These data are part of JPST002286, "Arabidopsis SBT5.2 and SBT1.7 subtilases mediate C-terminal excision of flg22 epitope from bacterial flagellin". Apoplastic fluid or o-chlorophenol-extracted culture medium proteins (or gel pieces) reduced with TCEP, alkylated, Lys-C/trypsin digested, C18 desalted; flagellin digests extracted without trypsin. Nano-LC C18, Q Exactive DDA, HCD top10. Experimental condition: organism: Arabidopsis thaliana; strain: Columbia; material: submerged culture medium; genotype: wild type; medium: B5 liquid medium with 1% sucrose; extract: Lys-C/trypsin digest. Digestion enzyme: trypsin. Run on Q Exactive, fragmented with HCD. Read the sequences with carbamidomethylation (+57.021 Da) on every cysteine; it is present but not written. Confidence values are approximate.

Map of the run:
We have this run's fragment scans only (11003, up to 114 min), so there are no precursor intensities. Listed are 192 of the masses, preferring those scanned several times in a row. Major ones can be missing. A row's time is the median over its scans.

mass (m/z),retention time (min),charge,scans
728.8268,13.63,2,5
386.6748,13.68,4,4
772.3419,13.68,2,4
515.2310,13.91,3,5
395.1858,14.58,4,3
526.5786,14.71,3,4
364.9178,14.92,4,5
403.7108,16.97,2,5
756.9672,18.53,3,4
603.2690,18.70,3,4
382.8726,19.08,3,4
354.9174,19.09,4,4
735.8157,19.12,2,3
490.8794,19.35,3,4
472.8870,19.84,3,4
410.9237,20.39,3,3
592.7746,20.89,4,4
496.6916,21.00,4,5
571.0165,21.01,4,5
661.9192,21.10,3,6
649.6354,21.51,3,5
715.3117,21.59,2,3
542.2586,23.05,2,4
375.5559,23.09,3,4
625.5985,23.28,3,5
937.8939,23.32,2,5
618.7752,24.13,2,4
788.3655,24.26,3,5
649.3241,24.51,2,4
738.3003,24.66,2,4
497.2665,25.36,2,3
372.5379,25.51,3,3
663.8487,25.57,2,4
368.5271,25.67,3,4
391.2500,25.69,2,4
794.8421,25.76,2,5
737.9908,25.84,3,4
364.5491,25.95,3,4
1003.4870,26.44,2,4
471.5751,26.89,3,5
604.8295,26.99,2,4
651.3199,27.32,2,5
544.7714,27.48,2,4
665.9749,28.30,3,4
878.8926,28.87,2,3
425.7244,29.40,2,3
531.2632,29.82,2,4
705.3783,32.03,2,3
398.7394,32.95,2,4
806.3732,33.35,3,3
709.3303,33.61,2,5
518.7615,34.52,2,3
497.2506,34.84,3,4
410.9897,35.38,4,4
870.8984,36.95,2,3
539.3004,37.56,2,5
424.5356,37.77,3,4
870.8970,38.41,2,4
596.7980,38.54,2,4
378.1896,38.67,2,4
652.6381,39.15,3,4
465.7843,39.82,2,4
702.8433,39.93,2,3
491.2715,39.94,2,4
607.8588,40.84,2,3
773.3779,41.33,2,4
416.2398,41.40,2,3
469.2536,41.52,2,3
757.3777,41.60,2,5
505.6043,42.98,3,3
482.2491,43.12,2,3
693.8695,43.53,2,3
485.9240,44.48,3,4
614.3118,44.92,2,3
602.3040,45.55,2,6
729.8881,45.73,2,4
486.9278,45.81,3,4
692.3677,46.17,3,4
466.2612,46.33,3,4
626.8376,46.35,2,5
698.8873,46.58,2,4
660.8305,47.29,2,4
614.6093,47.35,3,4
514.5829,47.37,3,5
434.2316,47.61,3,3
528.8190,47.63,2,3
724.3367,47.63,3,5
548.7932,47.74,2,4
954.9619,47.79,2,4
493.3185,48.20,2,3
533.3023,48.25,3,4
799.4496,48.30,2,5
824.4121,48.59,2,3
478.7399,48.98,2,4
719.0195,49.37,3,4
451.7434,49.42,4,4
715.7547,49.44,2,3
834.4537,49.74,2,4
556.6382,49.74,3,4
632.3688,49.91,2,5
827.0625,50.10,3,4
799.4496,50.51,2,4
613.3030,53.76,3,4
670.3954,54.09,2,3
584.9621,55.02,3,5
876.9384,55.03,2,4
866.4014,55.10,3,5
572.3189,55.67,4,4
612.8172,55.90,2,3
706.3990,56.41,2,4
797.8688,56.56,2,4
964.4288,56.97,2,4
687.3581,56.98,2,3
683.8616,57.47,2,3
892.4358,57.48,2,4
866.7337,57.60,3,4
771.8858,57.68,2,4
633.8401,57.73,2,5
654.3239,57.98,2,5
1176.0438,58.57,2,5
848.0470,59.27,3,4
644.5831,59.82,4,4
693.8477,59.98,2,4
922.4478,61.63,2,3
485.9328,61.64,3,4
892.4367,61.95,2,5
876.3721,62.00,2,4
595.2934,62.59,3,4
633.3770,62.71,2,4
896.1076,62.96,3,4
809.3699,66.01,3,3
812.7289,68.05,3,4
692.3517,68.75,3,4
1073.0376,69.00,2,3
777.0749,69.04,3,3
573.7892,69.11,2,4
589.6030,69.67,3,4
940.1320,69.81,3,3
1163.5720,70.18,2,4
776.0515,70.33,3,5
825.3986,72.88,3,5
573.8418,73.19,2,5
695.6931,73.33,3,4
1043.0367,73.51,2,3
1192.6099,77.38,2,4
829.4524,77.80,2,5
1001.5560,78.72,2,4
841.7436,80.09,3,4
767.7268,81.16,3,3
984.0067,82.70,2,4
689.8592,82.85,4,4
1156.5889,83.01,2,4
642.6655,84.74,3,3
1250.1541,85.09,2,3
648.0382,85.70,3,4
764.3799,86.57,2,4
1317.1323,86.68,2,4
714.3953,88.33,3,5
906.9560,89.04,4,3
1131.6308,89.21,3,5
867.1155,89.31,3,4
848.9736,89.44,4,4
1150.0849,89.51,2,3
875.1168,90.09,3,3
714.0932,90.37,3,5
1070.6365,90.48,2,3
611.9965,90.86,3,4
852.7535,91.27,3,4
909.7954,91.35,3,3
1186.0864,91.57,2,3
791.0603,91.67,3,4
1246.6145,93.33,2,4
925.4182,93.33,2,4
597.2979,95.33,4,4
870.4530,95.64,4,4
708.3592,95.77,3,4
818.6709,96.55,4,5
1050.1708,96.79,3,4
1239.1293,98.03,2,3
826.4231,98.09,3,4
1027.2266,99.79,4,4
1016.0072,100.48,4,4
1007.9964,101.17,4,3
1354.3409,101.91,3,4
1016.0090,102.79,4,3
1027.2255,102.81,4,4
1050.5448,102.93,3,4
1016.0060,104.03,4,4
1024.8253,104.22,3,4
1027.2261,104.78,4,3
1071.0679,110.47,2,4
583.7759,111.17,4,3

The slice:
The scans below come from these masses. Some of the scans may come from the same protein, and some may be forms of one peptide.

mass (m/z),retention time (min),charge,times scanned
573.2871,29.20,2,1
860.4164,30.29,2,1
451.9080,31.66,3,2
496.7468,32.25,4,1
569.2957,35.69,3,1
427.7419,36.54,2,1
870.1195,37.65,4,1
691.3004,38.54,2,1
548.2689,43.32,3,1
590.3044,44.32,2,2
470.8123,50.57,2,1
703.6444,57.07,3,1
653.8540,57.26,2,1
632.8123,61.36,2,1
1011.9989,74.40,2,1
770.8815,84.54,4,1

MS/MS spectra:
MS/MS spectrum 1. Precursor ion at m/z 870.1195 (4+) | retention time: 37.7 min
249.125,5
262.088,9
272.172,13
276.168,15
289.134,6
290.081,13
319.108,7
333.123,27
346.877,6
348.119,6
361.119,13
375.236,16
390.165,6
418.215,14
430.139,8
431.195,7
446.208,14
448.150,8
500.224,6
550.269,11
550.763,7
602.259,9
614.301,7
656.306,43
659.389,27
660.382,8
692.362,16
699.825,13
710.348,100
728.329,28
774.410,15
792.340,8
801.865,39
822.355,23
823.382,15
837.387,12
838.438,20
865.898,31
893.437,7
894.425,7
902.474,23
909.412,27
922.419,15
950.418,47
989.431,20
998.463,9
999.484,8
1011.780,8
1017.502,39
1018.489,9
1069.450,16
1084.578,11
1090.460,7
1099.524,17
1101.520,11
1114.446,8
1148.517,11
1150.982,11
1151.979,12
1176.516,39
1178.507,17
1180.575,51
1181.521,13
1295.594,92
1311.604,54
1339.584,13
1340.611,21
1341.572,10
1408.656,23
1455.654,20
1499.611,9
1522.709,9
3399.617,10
Assignments: y6 (710.35) | y7 +K (838.44) | y8 +C (998.46) | y9 +T (1099.52) | y9²⁺ (550.27) | y11 +PD (1311.60) | y11²⁺ (656.31) | y12²⁺ +S (699.83) | y13 +G (1455.65) | y13²⁺ (728.33) | y14²⁺ +F (801.87) | y15²⁺ +A (837.39) | y16²⁺ +G (865.90) | y17²⁺ +S (909.41) | y18²⁺ +C (989.43) | y19²⁺ +C (1069.45) | y20²⁺ +Y (1150.98) | b3 +SAC (319.11) | b4 +E (448.15) | b7 +AFR (822.36) | b8 +Q (950.42) | b10 +PE (1176.52) | b11 +Y (1339.58) | b12 +C (1499.61) | b4-H2O (430.14) | a8 (922.42) | a10 (1148.52) | int. TC (262.09) | int. CK (289.13) | int. CE (290.08) | int. ACE (361.12) | int. PEY (390.17) | int. PDTCK (602.26)
Call: SACEAFRQPEYCCSGAFGSPDTCKPSTYSR selected as M+1
Assignment confidence: confident, 99%
Source protein: Pathogenesis-related thaumatin superfamily protein (At1g20030, A0A654EBE0, Arabidopsis thaliana)

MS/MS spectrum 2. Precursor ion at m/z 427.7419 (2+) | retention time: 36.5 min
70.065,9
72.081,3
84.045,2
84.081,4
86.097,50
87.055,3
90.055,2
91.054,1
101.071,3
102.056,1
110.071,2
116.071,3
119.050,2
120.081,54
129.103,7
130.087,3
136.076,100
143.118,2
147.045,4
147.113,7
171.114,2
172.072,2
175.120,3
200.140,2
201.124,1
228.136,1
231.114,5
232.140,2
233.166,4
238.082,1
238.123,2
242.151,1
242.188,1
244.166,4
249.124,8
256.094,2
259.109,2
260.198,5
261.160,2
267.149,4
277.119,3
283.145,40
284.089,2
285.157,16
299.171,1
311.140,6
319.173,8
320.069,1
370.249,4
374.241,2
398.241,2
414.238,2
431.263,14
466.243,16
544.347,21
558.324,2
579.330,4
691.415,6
Assignments: y1 +K (147.11) | y2 +L (260.20) | y3 +N (374.24) | y4 +G (431.26) | y5 +L (544.35) | y6 +F (691.42) | b2 +YF (311.14) | y1-H2O (129.10) | y1-NH3 (130.09) | y2-H2O (242.19) | y4-NH3 (414.24) | a2 (283.15) | int. LG-CO (143.12) | int. LG (171.11) | int. GN (172.07) | int. NL-CO (200.14) | int. NL (228.14) | int. FL-CO (233.17) | int. FL (261.16) | int. LGN (285.16) | int. LGNL (398.24) | imm. K-NH3 (84.08) | imm. L/I (86.10) | imm. N (87.06) | imm. F (120.08) | imm. Y (136.08)
Call: YFLGNLK
Assignment confidence: confident, 99%
Source protein: Berberine bridge enzyme-like 3 (FOX1, Q9FZC4, Arabidopsis thaliana) (or a close relative)

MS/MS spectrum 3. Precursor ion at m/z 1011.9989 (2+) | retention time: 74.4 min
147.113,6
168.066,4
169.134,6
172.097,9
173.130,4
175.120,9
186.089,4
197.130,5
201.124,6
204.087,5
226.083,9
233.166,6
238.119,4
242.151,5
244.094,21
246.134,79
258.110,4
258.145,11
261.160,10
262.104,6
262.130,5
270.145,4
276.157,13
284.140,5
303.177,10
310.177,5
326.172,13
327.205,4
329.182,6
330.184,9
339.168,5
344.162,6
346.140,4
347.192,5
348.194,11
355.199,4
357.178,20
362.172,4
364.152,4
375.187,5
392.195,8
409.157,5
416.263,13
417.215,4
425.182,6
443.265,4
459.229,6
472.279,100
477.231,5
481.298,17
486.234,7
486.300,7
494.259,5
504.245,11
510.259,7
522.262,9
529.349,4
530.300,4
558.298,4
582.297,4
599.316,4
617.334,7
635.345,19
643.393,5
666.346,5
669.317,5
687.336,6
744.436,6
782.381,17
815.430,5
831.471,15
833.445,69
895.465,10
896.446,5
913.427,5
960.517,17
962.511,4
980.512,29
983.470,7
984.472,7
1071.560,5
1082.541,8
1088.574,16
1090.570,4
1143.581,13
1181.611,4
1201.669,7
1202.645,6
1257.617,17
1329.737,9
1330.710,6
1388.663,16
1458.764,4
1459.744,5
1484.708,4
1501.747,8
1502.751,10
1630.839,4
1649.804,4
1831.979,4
Assignments: y1 +K (147.11) | y2 +E (276.16) | y4 +PV (472.28) | y7 +PTY (833.45) | y8 +F (980.51) | y9 +Y (1143.58) | y10 +N (1257.62) | y12 +LM (1501.75) | b3 +SSS (262.10) | b4 +L (375.19) | b5 +F (522.26) | b6 +L (635.35) | b12 (1388.66) | y2-H2O (258.15) | y7-H2O (815.43) | y8-H2O (962.51) | y12-NH3 (1484.71) | b3-H2O (244.09) | b4-H2O (357.18) | b5-H2O (504.25) | b6-H2O (617.33) | a4 (347.19) | int. PVE (326.17) | int. SLF-H2O (330.18) | int. PTY-H2O (344.16) | int. SLF (348.19) | int. PTY (362.17) | int. MNY (409.16) | int. NYF (425.18) | int. PTYP (459.23) | int. PTYPV (558.30) | int. PTYPVE (687.34) | y12 M+1 (1502.75)
Call: SSSLFLMNYFPTYPVEK
Assignment confidence: confident, 99%
Source protein: PI-PLC X domain-containing protein At5g67130 (At5g67130, Q93XX5, Arabidopsis thaliana)

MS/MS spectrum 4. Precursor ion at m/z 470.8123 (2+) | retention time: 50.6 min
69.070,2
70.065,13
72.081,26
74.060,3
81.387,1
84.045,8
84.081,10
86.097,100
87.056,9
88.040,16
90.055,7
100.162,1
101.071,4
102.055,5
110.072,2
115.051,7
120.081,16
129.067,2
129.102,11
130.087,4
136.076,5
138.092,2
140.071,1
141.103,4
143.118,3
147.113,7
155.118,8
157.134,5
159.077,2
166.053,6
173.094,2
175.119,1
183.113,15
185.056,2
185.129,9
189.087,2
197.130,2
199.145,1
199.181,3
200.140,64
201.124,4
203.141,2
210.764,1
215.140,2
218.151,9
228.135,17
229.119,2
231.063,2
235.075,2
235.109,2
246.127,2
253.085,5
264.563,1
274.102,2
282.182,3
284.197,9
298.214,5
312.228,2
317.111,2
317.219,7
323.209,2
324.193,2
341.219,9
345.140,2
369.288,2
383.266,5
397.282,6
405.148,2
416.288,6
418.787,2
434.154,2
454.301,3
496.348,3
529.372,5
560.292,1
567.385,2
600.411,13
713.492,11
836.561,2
Assignments: y1 +K (147.11) | y2 +A (218.15) | y3 +V (317.22) | y4 +V (416.29) | y5 +I (529.37) | y6 +A (600.41) | y7 +L (713.49) | b2 +NL (228.14) | b3 +L (341.22) | y1-H2O (129.10) | y1-NH3 (130.09) | y2-NH3 (201.12) | b3-H2O (323.21) | b3-NH3 (324.19) | a1 (87.06) | a2 (200.14) | int. LA-CO (157.13) | int. LA (185.13) | int. VV (199.15) | int. AIV (284.20) | int. LLA (298.21) | int. IVV (312.23) | int. AIVV (383.27) | int. LAIV (397.28) | imm. V (72.08) | imm. K-NH3 (84.08) | imm. L/I (86.10)
Call: NLLAIVVAK
Assignment confidence: confident, 99%
Source protein: Berberine bridge enzyme-like 3 (FOX1, Q9FZC4, Arabidopsis thaliana)

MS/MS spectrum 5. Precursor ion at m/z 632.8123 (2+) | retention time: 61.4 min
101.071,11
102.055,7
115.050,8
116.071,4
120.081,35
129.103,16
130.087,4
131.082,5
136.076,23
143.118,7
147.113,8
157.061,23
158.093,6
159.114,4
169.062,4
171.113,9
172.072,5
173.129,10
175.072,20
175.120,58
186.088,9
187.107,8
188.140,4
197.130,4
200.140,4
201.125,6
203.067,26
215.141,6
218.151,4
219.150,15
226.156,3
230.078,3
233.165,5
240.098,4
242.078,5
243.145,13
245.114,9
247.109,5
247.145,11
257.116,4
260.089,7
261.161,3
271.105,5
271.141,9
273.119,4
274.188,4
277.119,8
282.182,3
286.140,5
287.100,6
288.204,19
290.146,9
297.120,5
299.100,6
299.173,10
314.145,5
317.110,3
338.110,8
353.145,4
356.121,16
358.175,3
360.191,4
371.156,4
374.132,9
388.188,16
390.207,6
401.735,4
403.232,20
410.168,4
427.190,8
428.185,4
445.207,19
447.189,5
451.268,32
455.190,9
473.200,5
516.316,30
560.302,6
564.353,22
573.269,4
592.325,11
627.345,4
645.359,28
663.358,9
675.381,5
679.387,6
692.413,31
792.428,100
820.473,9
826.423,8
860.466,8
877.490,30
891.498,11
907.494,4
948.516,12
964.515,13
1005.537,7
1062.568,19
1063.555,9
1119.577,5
Assignments: y1 +R (175.12) | y2 +D (290.15) | y3 +L (403.23) | y4 +I (516.32) | y5 +E (645.36) | y6 +F (792.43) | y7 +V (891.50) | y8 +G (948.52) | y9 +G (1005.54) | y10 +G (1062.57) | b2 +SD (203.07) | b3 +G (260.09) | b4 +G (317.11) | b5 +G (374.13) | b6 +V (473.20) | y1-NH3 (158.09) | y2-NH3 (273.12) | y5-H2O (627.35) | b3-H2O (242.08) | b4-H2O (299.10) | b5-H2O (356.12) | b6-H2O (455.19) | a2 (175.07) | a6 (445.21) | int. GG (115.05) | int. GGG (172.07) | int. VF-CO (219.15) | int. DGG (230.08) | int. VF (247.15) | int. GGGV (271.14) | int. FE (277.12) | int. DGGG (287.10) | int. FEI (390.21) | imm. E (102.06) | imm. F (120.08)
Call: SDGGGVFEILDR
Assignment confidence: confident, 99%
Source protein: PI-PLC X domain-containing protein At5g67130 (At5g67130, Q93XX5, Arabidopsis thaliana)

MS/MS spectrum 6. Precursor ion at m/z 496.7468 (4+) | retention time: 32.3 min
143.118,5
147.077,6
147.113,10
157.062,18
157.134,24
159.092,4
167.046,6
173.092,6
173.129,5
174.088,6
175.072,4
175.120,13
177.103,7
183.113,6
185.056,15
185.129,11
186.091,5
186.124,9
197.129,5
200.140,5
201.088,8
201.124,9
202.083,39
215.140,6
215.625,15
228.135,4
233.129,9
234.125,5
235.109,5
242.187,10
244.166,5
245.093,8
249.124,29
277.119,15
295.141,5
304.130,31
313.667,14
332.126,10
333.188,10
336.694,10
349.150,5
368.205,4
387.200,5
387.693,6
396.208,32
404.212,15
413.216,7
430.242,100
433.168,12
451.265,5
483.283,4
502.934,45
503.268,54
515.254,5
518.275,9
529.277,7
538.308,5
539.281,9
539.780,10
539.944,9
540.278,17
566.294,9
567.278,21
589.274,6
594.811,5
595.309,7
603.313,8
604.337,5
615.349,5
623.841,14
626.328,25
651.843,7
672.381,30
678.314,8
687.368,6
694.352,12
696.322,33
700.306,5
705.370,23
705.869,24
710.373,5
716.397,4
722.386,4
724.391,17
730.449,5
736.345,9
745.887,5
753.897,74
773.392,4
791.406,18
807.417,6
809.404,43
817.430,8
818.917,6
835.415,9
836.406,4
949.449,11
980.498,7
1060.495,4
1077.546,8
Assignments: y1 +R (175.12) | y3 +TG (333.19) | y4 +P (430.24) | y4²⁺ (215.63) | y7 +GGK (672.38) | y7²⁺ (336.69) | y12²⁺ (623.84) | y13²⁺ +Y (705.37) | y14²⁺ +P (753.90) | y14³⁺ (502.93) | b2 +SN (202.08) | b3 +F (349.15) | y4-NH3 (413.22) | b2-NH3 (185.06) | b3-NH3 (332.13) | a2 (174.09) | int. RDFV (518.28) | int. PYGRD (589.27) | int. PYGRDF (736.35) | y14³⁺ M+1 (503.27) | y13²⁺ M+1 (705.87)
Call: SNFEPYGRDFVGGKPTGR
Assignment confidence: confident, 99%
Source protein: GDSL esterase/lipase At2g04570 (At2g04570, Q9SJB4, Arabidopsis thaliana)

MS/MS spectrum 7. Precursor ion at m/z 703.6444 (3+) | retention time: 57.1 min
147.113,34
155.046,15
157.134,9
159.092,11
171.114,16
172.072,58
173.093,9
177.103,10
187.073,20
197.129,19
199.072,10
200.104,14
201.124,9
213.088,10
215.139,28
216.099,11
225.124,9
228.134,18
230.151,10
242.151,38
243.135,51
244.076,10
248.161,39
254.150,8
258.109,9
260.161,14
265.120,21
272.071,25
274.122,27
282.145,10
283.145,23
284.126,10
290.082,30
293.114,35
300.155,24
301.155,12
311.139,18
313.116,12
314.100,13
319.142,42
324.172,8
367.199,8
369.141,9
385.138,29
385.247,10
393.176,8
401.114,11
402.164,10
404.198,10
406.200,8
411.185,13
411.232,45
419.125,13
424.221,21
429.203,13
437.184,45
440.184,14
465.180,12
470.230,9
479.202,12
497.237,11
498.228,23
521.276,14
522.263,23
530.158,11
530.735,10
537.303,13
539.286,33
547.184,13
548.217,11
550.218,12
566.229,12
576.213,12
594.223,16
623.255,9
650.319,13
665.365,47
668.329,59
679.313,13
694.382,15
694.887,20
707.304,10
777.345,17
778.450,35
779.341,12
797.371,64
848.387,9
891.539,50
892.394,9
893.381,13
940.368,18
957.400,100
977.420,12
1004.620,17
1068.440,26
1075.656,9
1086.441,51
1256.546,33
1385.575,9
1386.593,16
Assignments: y1 +K (147.11) | y2 +T (248.16) | y3 +Y (411.23) | y4 +Q (539.29) | y5 +E (668.33) | y6 +E (797.37) | y7 +C (957.40) | y7²⁺ (479.20) | y8 +E (1086.44) | y10 +GL (1256.55) | y11 +E (1385.58) | b2 +GN (172.07) | b3 +F (319.14) | y2-H2O (230.15) | y4-H2O (521.28) | y4-NH3 (522.26) | y5-H2O (650.32) | y7-NH3 (940.37) | y8-H2O (1068.44) | b2-NH3 (155.05) | b4-NH3 (465.18) | b5-NH3 (594.22) | b6-NH3 (707.30) | b8-H2O (892.39) | b8-NH3 (893.38) | int. IEG-H2O (282.15) | int. IEG (300.16) | int. QYT (393.18) | int. ECE-H2O (401.11) | int. YEI (406.20) | int. ECE (419.13) | int. EIEG (429.20) | int. FYE (440.18) | int. CEEQ (547.18) | int. EEQY (550.22)
Call: GNFYEIEGLECEEQYTK
Assignment confidence: confident, 99%
Source protein: Serine carboxypeptidase-like 20 (SCPL20, Q8L7B2, Arabidopsis thaliana)

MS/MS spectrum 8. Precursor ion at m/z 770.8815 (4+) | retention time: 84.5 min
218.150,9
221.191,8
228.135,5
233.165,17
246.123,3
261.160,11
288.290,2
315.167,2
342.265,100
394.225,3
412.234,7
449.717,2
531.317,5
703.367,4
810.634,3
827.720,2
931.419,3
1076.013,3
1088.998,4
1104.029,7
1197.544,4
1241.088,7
Assignments: y2 +AK (218.15) | y5 +VVD (531.32) | y7 +GD (703.37) | y21²⁺ (1104.03) | b2 +LF (261.16) | y3-H2O (315.17) | a2 (233.17) | int. IGG (228.14)
Call: LFIGGLSWGTDDASLRDAFAHFGDVVDAK
Assignment confidence: tentative, 60%
Source protein: Glycine-rich RNA-binding protein 2, mitochondrial (RBG2, Q9SVM8, Arabidopsis thaliana), if the peptide is right

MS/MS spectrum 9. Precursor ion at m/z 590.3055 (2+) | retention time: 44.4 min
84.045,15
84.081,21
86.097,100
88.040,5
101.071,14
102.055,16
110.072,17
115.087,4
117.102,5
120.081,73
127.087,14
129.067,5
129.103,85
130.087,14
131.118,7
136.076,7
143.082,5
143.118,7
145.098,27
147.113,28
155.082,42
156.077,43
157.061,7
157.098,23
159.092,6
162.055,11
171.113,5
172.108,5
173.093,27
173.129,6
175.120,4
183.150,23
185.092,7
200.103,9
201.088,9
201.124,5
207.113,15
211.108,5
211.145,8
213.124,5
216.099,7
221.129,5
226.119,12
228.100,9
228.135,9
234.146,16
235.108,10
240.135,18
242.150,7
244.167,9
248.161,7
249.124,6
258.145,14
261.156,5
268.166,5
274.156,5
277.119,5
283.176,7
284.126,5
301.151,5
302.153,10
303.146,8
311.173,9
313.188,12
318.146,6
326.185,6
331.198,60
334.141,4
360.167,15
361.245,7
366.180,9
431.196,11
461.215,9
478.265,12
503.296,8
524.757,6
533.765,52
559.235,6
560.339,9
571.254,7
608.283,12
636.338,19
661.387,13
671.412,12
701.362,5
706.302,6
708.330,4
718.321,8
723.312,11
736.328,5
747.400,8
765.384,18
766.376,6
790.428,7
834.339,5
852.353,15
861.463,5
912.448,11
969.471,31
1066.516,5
Assignments: y1 +K (147.11) | y2 +S (234.15) | y3 +P (331.20) | y4 +F (478.27) | y6 +GT (636.34) | y7 +E (765.38) | y8 +F (912.45) | y9 +G (969.47) | y10 +P (1066.52) | y10²⁺ (533.77) | b2 +LP (211.15) | b3 +G (268.17) | y1-H2O (129.10) | y1-NH3 (130.09) | y3-H2O (313.19) | y10-H2O²⁺ (524.76) | a2 (183.15) | int. PGF (302.15) | int. GFE (334.14) | int. PGFE (431.20) | imm. E-H2O (84.05) | imm. K-NH3 (84.08) | imm. L/I (86.10) | imm. E (102.06) | imm. F (120.08)
Call: LPGFEGTFPSK
Assignment confidence: confident, 99%
Source protein: Serine carboxypeptidase-like 20 (SCPL20, Q8L7B2, Arabidopsis thaliana)

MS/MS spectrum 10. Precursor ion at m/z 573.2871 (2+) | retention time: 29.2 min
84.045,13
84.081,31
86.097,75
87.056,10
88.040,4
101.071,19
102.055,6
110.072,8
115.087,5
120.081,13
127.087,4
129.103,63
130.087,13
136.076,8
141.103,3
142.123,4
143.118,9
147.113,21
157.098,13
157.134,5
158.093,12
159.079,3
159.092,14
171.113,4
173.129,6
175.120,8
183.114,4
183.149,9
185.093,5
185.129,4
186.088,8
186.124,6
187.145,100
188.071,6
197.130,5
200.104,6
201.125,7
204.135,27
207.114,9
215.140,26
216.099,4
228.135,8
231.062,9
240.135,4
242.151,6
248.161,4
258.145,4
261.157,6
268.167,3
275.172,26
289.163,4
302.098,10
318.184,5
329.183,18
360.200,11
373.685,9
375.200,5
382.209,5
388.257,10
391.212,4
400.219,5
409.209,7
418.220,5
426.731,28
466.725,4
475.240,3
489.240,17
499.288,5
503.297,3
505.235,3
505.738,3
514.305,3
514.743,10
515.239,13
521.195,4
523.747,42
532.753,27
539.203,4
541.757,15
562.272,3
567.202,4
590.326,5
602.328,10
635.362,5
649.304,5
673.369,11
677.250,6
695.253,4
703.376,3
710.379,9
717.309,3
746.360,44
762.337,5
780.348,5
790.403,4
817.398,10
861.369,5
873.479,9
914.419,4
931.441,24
Assignments: y1 +R (175.12) | y3 +GG (289.16) | y4 +W (475.24) | y5 +S (562.27) | y6 +S (649.30) | y7 +P (746.36) | y7²⁺ (373.69) | y8 +A (817.40) | y9 +N (931.44) | b2 +TI (215.14) | b3 +N (329.18) | b4 +A (400.22) | y1-NH3 (158.09) | b2-H2O (197.13) | b4-H2O (382.21) | a2 (187.15) | imm. L/I (86.10) | imm. N (87.06) | imm. W (159.09)
Call: TINAPSSWGGR
Assignment confidence: confident, 99%
Source protein: Pathogenesis-related thaumatin superfamily protein (At1g20030, A0A654EBE0, Arabidopsis thaliana)

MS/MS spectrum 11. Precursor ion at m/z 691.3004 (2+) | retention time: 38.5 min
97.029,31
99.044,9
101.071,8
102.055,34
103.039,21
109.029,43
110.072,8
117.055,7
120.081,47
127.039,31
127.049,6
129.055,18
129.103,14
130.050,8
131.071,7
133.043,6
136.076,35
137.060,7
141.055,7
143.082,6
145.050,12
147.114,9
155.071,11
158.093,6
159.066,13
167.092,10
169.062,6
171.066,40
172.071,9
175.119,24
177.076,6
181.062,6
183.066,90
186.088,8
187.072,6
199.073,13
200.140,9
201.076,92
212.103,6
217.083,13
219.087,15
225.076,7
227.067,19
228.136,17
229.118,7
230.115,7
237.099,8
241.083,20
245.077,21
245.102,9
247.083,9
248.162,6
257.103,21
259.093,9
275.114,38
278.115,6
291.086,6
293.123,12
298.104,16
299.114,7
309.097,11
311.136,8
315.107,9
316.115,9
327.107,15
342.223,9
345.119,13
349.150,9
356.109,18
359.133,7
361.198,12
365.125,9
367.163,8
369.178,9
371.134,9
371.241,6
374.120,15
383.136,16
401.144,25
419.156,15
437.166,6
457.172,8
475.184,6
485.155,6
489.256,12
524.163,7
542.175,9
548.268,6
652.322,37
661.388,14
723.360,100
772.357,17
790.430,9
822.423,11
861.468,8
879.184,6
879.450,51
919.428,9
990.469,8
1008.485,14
Assignments: y1 +R (175.12) | y2 +W (361.20) | y3 +Q (489.26) | y4 +Y (652.32) | y5 +A (723.36) | y6 +V (822.42) | y7 +G (879.45) | y8 +E (1008.49) | b2 +ED (245.08) | b3 +E (374.12) | y1-NH3 (158.09) | b2-H2O (227.07) | b3-H2O (356.11) | b4-H2O (485.16) | b5-H2O (542.18) | a1 (102.06) | a2 (217.08) | int. GVA (228.14) | int. EEG-H2O (298.10) | int. EEG (316.12) | imm. Q (101.07) | imm. Y (136.08)
Call: EDEEGVAYQWR
Assignment confidence: fairly confident, 90%
Source protein: PI-PLC X domain-containing protein At5g67130 (At5g67130, Q93XX5, Arabidopsis thaliana)

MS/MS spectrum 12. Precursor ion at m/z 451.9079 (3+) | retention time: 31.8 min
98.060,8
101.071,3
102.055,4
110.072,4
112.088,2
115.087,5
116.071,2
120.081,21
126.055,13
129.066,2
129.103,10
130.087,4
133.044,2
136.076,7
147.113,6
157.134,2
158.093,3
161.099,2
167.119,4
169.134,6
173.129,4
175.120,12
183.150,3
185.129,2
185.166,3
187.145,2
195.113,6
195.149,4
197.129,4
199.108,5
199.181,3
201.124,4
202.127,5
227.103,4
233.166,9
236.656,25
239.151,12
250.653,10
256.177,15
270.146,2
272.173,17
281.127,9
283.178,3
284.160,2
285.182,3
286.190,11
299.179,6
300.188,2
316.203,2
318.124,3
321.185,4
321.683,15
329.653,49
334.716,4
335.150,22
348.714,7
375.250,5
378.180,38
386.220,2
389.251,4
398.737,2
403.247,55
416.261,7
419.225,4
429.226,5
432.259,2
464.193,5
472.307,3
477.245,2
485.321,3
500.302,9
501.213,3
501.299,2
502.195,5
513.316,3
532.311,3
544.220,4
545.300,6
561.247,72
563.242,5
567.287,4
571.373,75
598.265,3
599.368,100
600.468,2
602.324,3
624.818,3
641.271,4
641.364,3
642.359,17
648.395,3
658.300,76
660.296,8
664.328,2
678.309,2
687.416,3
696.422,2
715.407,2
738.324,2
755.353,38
Assignments: y1 +R (175.12) | y2 +C (335.15) | y3 +E (464.19) | y4 +P (561.25) | y4²⁺ (281.13) | y5 +P (658.30) | y5²⁺ (329.65) | y6 +P (755.35) | y6²⁺ (378.18) | b2 +VR (256.18) | b3 +F (403.25) | b3²⁺ (202.13) | b4 +P (500.30) | b4²⁺ (250.65) | b5 +V (599.37) | b5²⁺ (300.19) | b6 +P (696.42) | b6²⁺ (348.71) | y1-NH3 (158.09) | y2-NH3 (318.12) | y4-NH3 (544.22) | y5-NH3 (641.27) | y6-NH3 (738.32) | b2-NH3 (239.15) | b3-NH3 (386.22) | a3 (375.25) | a4 (472.31) | a5 (571.37) | int. PP-CO (167.12) | int. PV-CO (169.13) | int. PP (195.11) | int. PV (197.13) | int. PE-CO (199.11) | int. PE (227.10) | imm. E (102.06) | imm. R-NH3 (112.09) | imm. F (120.08) | imm. C(cam) (133.04)
Call: VRFPVPPPECR
Assignment confidence: confident, 99%
Source protein: Probable xyloglucan endotransglucosylase/hydrolase protein 5 (XTH5, Q9XIW1, Arabidopsis thaliana)

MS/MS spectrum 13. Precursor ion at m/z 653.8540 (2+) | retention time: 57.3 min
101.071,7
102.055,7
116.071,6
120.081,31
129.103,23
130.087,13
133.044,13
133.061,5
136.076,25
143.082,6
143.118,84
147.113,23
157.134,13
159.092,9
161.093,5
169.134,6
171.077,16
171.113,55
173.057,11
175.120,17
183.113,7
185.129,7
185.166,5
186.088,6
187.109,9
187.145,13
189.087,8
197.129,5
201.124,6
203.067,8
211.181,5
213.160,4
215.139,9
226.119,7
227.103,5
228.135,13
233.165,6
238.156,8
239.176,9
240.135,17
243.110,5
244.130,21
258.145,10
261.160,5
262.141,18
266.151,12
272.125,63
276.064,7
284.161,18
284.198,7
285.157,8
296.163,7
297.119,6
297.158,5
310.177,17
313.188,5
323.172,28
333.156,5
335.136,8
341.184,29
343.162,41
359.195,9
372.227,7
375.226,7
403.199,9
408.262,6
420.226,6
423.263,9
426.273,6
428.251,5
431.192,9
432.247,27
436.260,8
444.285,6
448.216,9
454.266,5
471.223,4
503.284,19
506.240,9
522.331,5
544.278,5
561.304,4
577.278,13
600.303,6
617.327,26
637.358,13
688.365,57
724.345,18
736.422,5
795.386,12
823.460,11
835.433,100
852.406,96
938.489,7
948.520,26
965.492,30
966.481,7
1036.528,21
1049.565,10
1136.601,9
Assignments: y1 +K (147.11) | y2 +D (262.14) | y3 +L (375.23) | y4 +G (432.25) | y5 +A (503.28) | y6 +N (617.33) | y7 +A (688.37) | y8 +F (835.43) | y9 +L (948.52) | y10 +T (1049.57) | y11 +S (1136.60) | b2 +GL (171.11) | b3 +S (258.15) | b4 +T (359.20) | y1-H2O (129.10) | y1-NH3 (130.09) | y2-H2O (244.13) | y6-NH3 (600.30) | b3-H2O (240.14) | b4-H2O (341.18) | b5-H2O (454.27) | a2 (143.12) | int. ST-CO (161.09) | int. ST-H2O (171.08) | int. LS-H2O (183.11) | int. AN (186.09) | int. TL-CO (187.15) | int. ST (189.09) | int. TL-H2O (197.13) | int. LS (201.12) | int. TL (215.14) | int. LF-CO (233.17) | int. NAG (243.11) | int. LF (261.16) | int. FAN (333.16) | imm. F (120.08)
Call: GLSTLFANAGLDK
Assignment confidence: confident, 99%
Source protein: PI-PLC X domain-containing protein At5g67130 (At5g67130, Q93XX5, Arabidopsis thaliana)
Likely co-fragmented peptide: DGVAIGAFAAMER (2+, m/z 654.32): b2 (173.06) | y1 (175.12) | b3 (272.13) | b4 (343.16) | y4 (506.24) | y5 (577.28) | y6 (724.35) | y7 (795.39) | y8 (852.41) | y9 (965.49) | y10 (1036.53)

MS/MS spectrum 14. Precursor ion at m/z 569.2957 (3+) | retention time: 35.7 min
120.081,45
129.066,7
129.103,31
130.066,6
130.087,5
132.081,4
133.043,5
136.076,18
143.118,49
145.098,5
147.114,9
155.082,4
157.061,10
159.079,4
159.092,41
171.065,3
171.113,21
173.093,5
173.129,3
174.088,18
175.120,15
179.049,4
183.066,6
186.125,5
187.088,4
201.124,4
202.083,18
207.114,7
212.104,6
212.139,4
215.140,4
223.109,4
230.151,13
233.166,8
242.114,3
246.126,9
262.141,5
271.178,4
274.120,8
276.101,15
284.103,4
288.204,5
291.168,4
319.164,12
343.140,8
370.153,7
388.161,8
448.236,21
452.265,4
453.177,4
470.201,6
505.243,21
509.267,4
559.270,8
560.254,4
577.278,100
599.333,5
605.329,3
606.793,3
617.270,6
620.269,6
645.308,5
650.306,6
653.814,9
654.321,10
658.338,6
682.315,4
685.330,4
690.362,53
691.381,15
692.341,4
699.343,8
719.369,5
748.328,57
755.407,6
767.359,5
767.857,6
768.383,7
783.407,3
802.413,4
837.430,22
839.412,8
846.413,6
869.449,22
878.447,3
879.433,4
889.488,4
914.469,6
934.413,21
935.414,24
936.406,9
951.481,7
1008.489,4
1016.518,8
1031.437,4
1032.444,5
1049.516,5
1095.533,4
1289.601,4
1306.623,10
Assignments: y1 +R (175.12) | y2 +L (288.20) | y3 +C (448.24) | y4 +E (577.28) | y5 +I (690.36) | y6 +F (837.43) | y7 +N (951.48) | y8 +G (1008.49) | y9 +S (1095.53) | y11 +PN (1306.62) | y11²⁺ (653.81) | y13²⁺ +TK (768.38) | b2 +AV (171.11) | b8 (755.41) | b9 +N (869.45) | b10 +F (1016.52) | y2-NH3 (271.18) | y4-H2O (559.27) | y4-NH3 (560.25) | y11-NH3 (1289.60) | y11-NH3²⁺ (645.31) | a2 (143.12) | int. VT-CO (173.13) | int. NS-CO (174.09) | int. VT (201.12) | int. NS (202.08) | int. PN (212.10) | int. TK-H2O (212.14) | int. TK (230.15) | int. CL-CO (246.13) | int. CL (274.12) | int. PNSGN (470.20) | int. PNSGNF (617.27) | imm. F (120.08) | imm. C(cam) (133.04) | y11²⁺ M+1 (654.32)
Call: AVTKPNSGNFIECLR
Assignment confidence: confident, 99%
Source protein: Berberine bridge enzyme-like 3 (FOX1, Q9FZC4, Arabidopsis thaliana)

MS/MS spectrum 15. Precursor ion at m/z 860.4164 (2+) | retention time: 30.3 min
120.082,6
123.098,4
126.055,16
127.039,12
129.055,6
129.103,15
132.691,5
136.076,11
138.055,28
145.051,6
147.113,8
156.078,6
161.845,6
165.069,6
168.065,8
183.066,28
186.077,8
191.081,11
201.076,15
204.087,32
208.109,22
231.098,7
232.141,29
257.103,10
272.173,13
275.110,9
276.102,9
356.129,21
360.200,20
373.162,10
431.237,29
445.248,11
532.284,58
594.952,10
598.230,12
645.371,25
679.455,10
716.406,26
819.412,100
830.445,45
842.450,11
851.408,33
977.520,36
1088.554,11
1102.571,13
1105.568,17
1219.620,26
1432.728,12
Assignments: y2 +GR (232.14) | y3 +Q (360.20) | y4 +A (431.24) | y5 +T (532.28) | y6 +I (645.37) | y7 +A (716.41) | y8 +N (830.45) | y9 +F (977.52) | y10 +Q (1105.57) | y11 +N (1219.62) | y10-NH3 (1088.55) | b2-H2O (208.11) | b3-NH3 (356.13) | b5-NH3 (598.23) | precursor-H2O²⁺ (851.41) | int. M[Oxidation]Q (276.10) | imm. F (120.08)
Call: QPM[Oxidation]QNQFNAITAQGR
Assignment confidence: confident, 99%
Source protein: Probable pectinesterase/pectinesterase inhibitor 41 (PME41, Q8RXK7, Arabidopsis thaliana)

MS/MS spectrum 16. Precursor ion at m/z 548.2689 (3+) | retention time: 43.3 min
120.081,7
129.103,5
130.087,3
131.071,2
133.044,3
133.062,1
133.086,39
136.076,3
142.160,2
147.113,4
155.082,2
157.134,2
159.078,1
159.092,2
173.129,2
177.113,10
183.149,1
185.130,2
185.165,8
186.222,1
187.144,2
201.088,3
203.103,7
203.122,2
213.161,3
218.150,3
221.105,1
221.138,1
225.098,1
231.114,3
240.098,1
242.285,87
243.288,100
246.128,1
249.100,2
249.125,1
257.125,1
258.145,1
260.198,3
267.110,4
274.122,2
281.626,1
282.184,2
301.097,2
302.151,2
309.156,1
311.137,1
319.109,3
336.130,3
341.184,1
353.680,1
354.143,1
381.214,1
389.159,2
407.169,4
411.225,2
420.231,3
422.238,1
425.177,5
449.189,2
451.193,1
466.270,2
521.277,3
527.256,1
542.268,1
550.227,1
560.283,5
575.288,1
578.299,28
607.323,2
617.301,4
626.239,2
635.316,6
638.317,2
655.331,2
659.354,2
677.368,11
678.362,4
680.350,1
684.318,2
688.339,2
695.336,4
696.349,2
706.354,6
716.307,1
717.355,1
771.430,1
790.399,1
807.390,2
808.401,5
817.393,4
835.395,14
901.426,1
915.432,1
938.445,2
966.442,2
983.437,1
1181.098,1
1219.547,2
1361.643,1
Assignments: y1 +K (147.11) | y2 +L (260.20) | y3 +C (420.23) | y4 +T (521.28) | y5 +G (578.30) | y6 +V (677.37) | y7 +M (808.40) | b2 +EH (267.11) | b3 +S (354.14) | b4 +A (425.18) | b6 +PL (635.32) | b7 +A (706.35) | b7²⁺ (353.68) | b8 +E (835.40) | b9 +M (966.44) | y1-H2O (129.10) | y1-NH3 (130.09) | y5-H2O (560.28) | y6-H2O (659.35) | y7-H2O (790.40) | b2-H2O (249.10) | b3-H2O (336.13) | b4-H2O (407.17) | b6-H2O (617.30) | b6-H2O²⁺ (309.16) | b7-H2O (688.34) | b8-H2O (817.39) | a6 (607.32) | a7 (678.36) | a9 (938.45) | precursor-H2O³⁺ (542.27) | int. VGT (258.15) | int. APL (282.18) | int. GTC-H2O (301.10) | int. GTC (319.11) | int. PLAE (411.23) | imm. C(cam) (133.04)
Call: EHSAPLAEMVGTCLK
Assignment confidence: confident, 99%
Source protein: PI-PLC X domain-containing protein At5g67130 (At5g67130, Q93XX5, Arabidopsis thaliana)

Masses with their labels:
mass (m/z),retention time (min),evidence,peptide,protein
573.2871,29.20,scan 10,TINAPSSWGGR,Pathogenesis-related thaumatin superfamily protein (A0A654EBE0)
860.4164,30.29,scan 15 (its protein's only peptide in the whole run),QPM[Oxidation]QNQFNAITAQGR,PME41 (rests on one peptide)
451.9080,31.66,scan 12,VRFPVPPPECR,XTH5
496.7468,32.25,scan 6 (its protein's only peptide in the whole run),SNFEPYGRDFVGGKPTGR,At2g04570 (rests on one peptide)
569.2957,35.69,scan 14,AVTKPNSGNFIECLR,FOX1
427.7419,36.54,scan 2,YFLGNLK,FOX1 (or a close relative)
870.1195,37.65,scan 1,SACEAFRQPEYCCSGAFGSPDTCKPSTYSR selected as M+1,Pathogenesis-related thaumatin superfamily protein (A0A654EBE0)
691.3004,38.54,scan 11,EDEEGVAYQWR,At5g67130
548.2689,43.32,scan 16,EHSAPLAEMVGTCLK,At5g67130
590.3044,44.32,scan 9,LPGFEGTFPSK,SCPL20
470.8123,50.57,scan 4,NLLAIVVAK,FOX1
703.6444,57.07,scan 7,GNFYEIEGLECEEQYTK,SCPL20
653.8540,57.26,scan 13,GLSTLFANAGLDK,At5g67130
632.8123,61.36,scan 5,SDGGGVFEILDR,At5g67130
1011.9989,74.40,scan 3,SSSLFLMNYFPTYPVEK,At5g67130
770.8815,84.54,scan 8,LFIGGLSWGTDDASLRDAFAHFGDVVDAK (uncertain),"RBG2, if the peptide is right"

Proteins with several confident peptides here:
- Scans 1 and 10: 2 peptides of Pathogenesis-related thaumatin superfamily protein (At1g20030, A0A654EBE0, Arabidopsis thaliana). These scans cover residues 59-69 and 181-210 of its 316 residues.
- Scans 2, 4 and 14: 3 peptides of Berberine bridge enzyme-like 3 (FOX1, Q9FZC4, Arabidopsis thaliana). These scans cover residues 20-34, 76-84 and 495-501 of its 535 residues. 1 of the peptides could also come from a close relative.
- Scans 3, 5, 11, 13 and 16: 5 peptides of PI-PLC X domain-containing protein At5g67130 (At5g67130, Q93XX5, Arabidopsis thaliana). These scans cover residues 190-202, 240-250, 280-296, 301-315 and 333-344 of its 426 residues.
- Scans 7 and 9: 2 peptides of Serine carboxypeptidase-like 20 (SCPL20, Q8L7B2, Arabidopsis thaliana). These scans cover residues 38-48 and 256-272 of its 497 residues.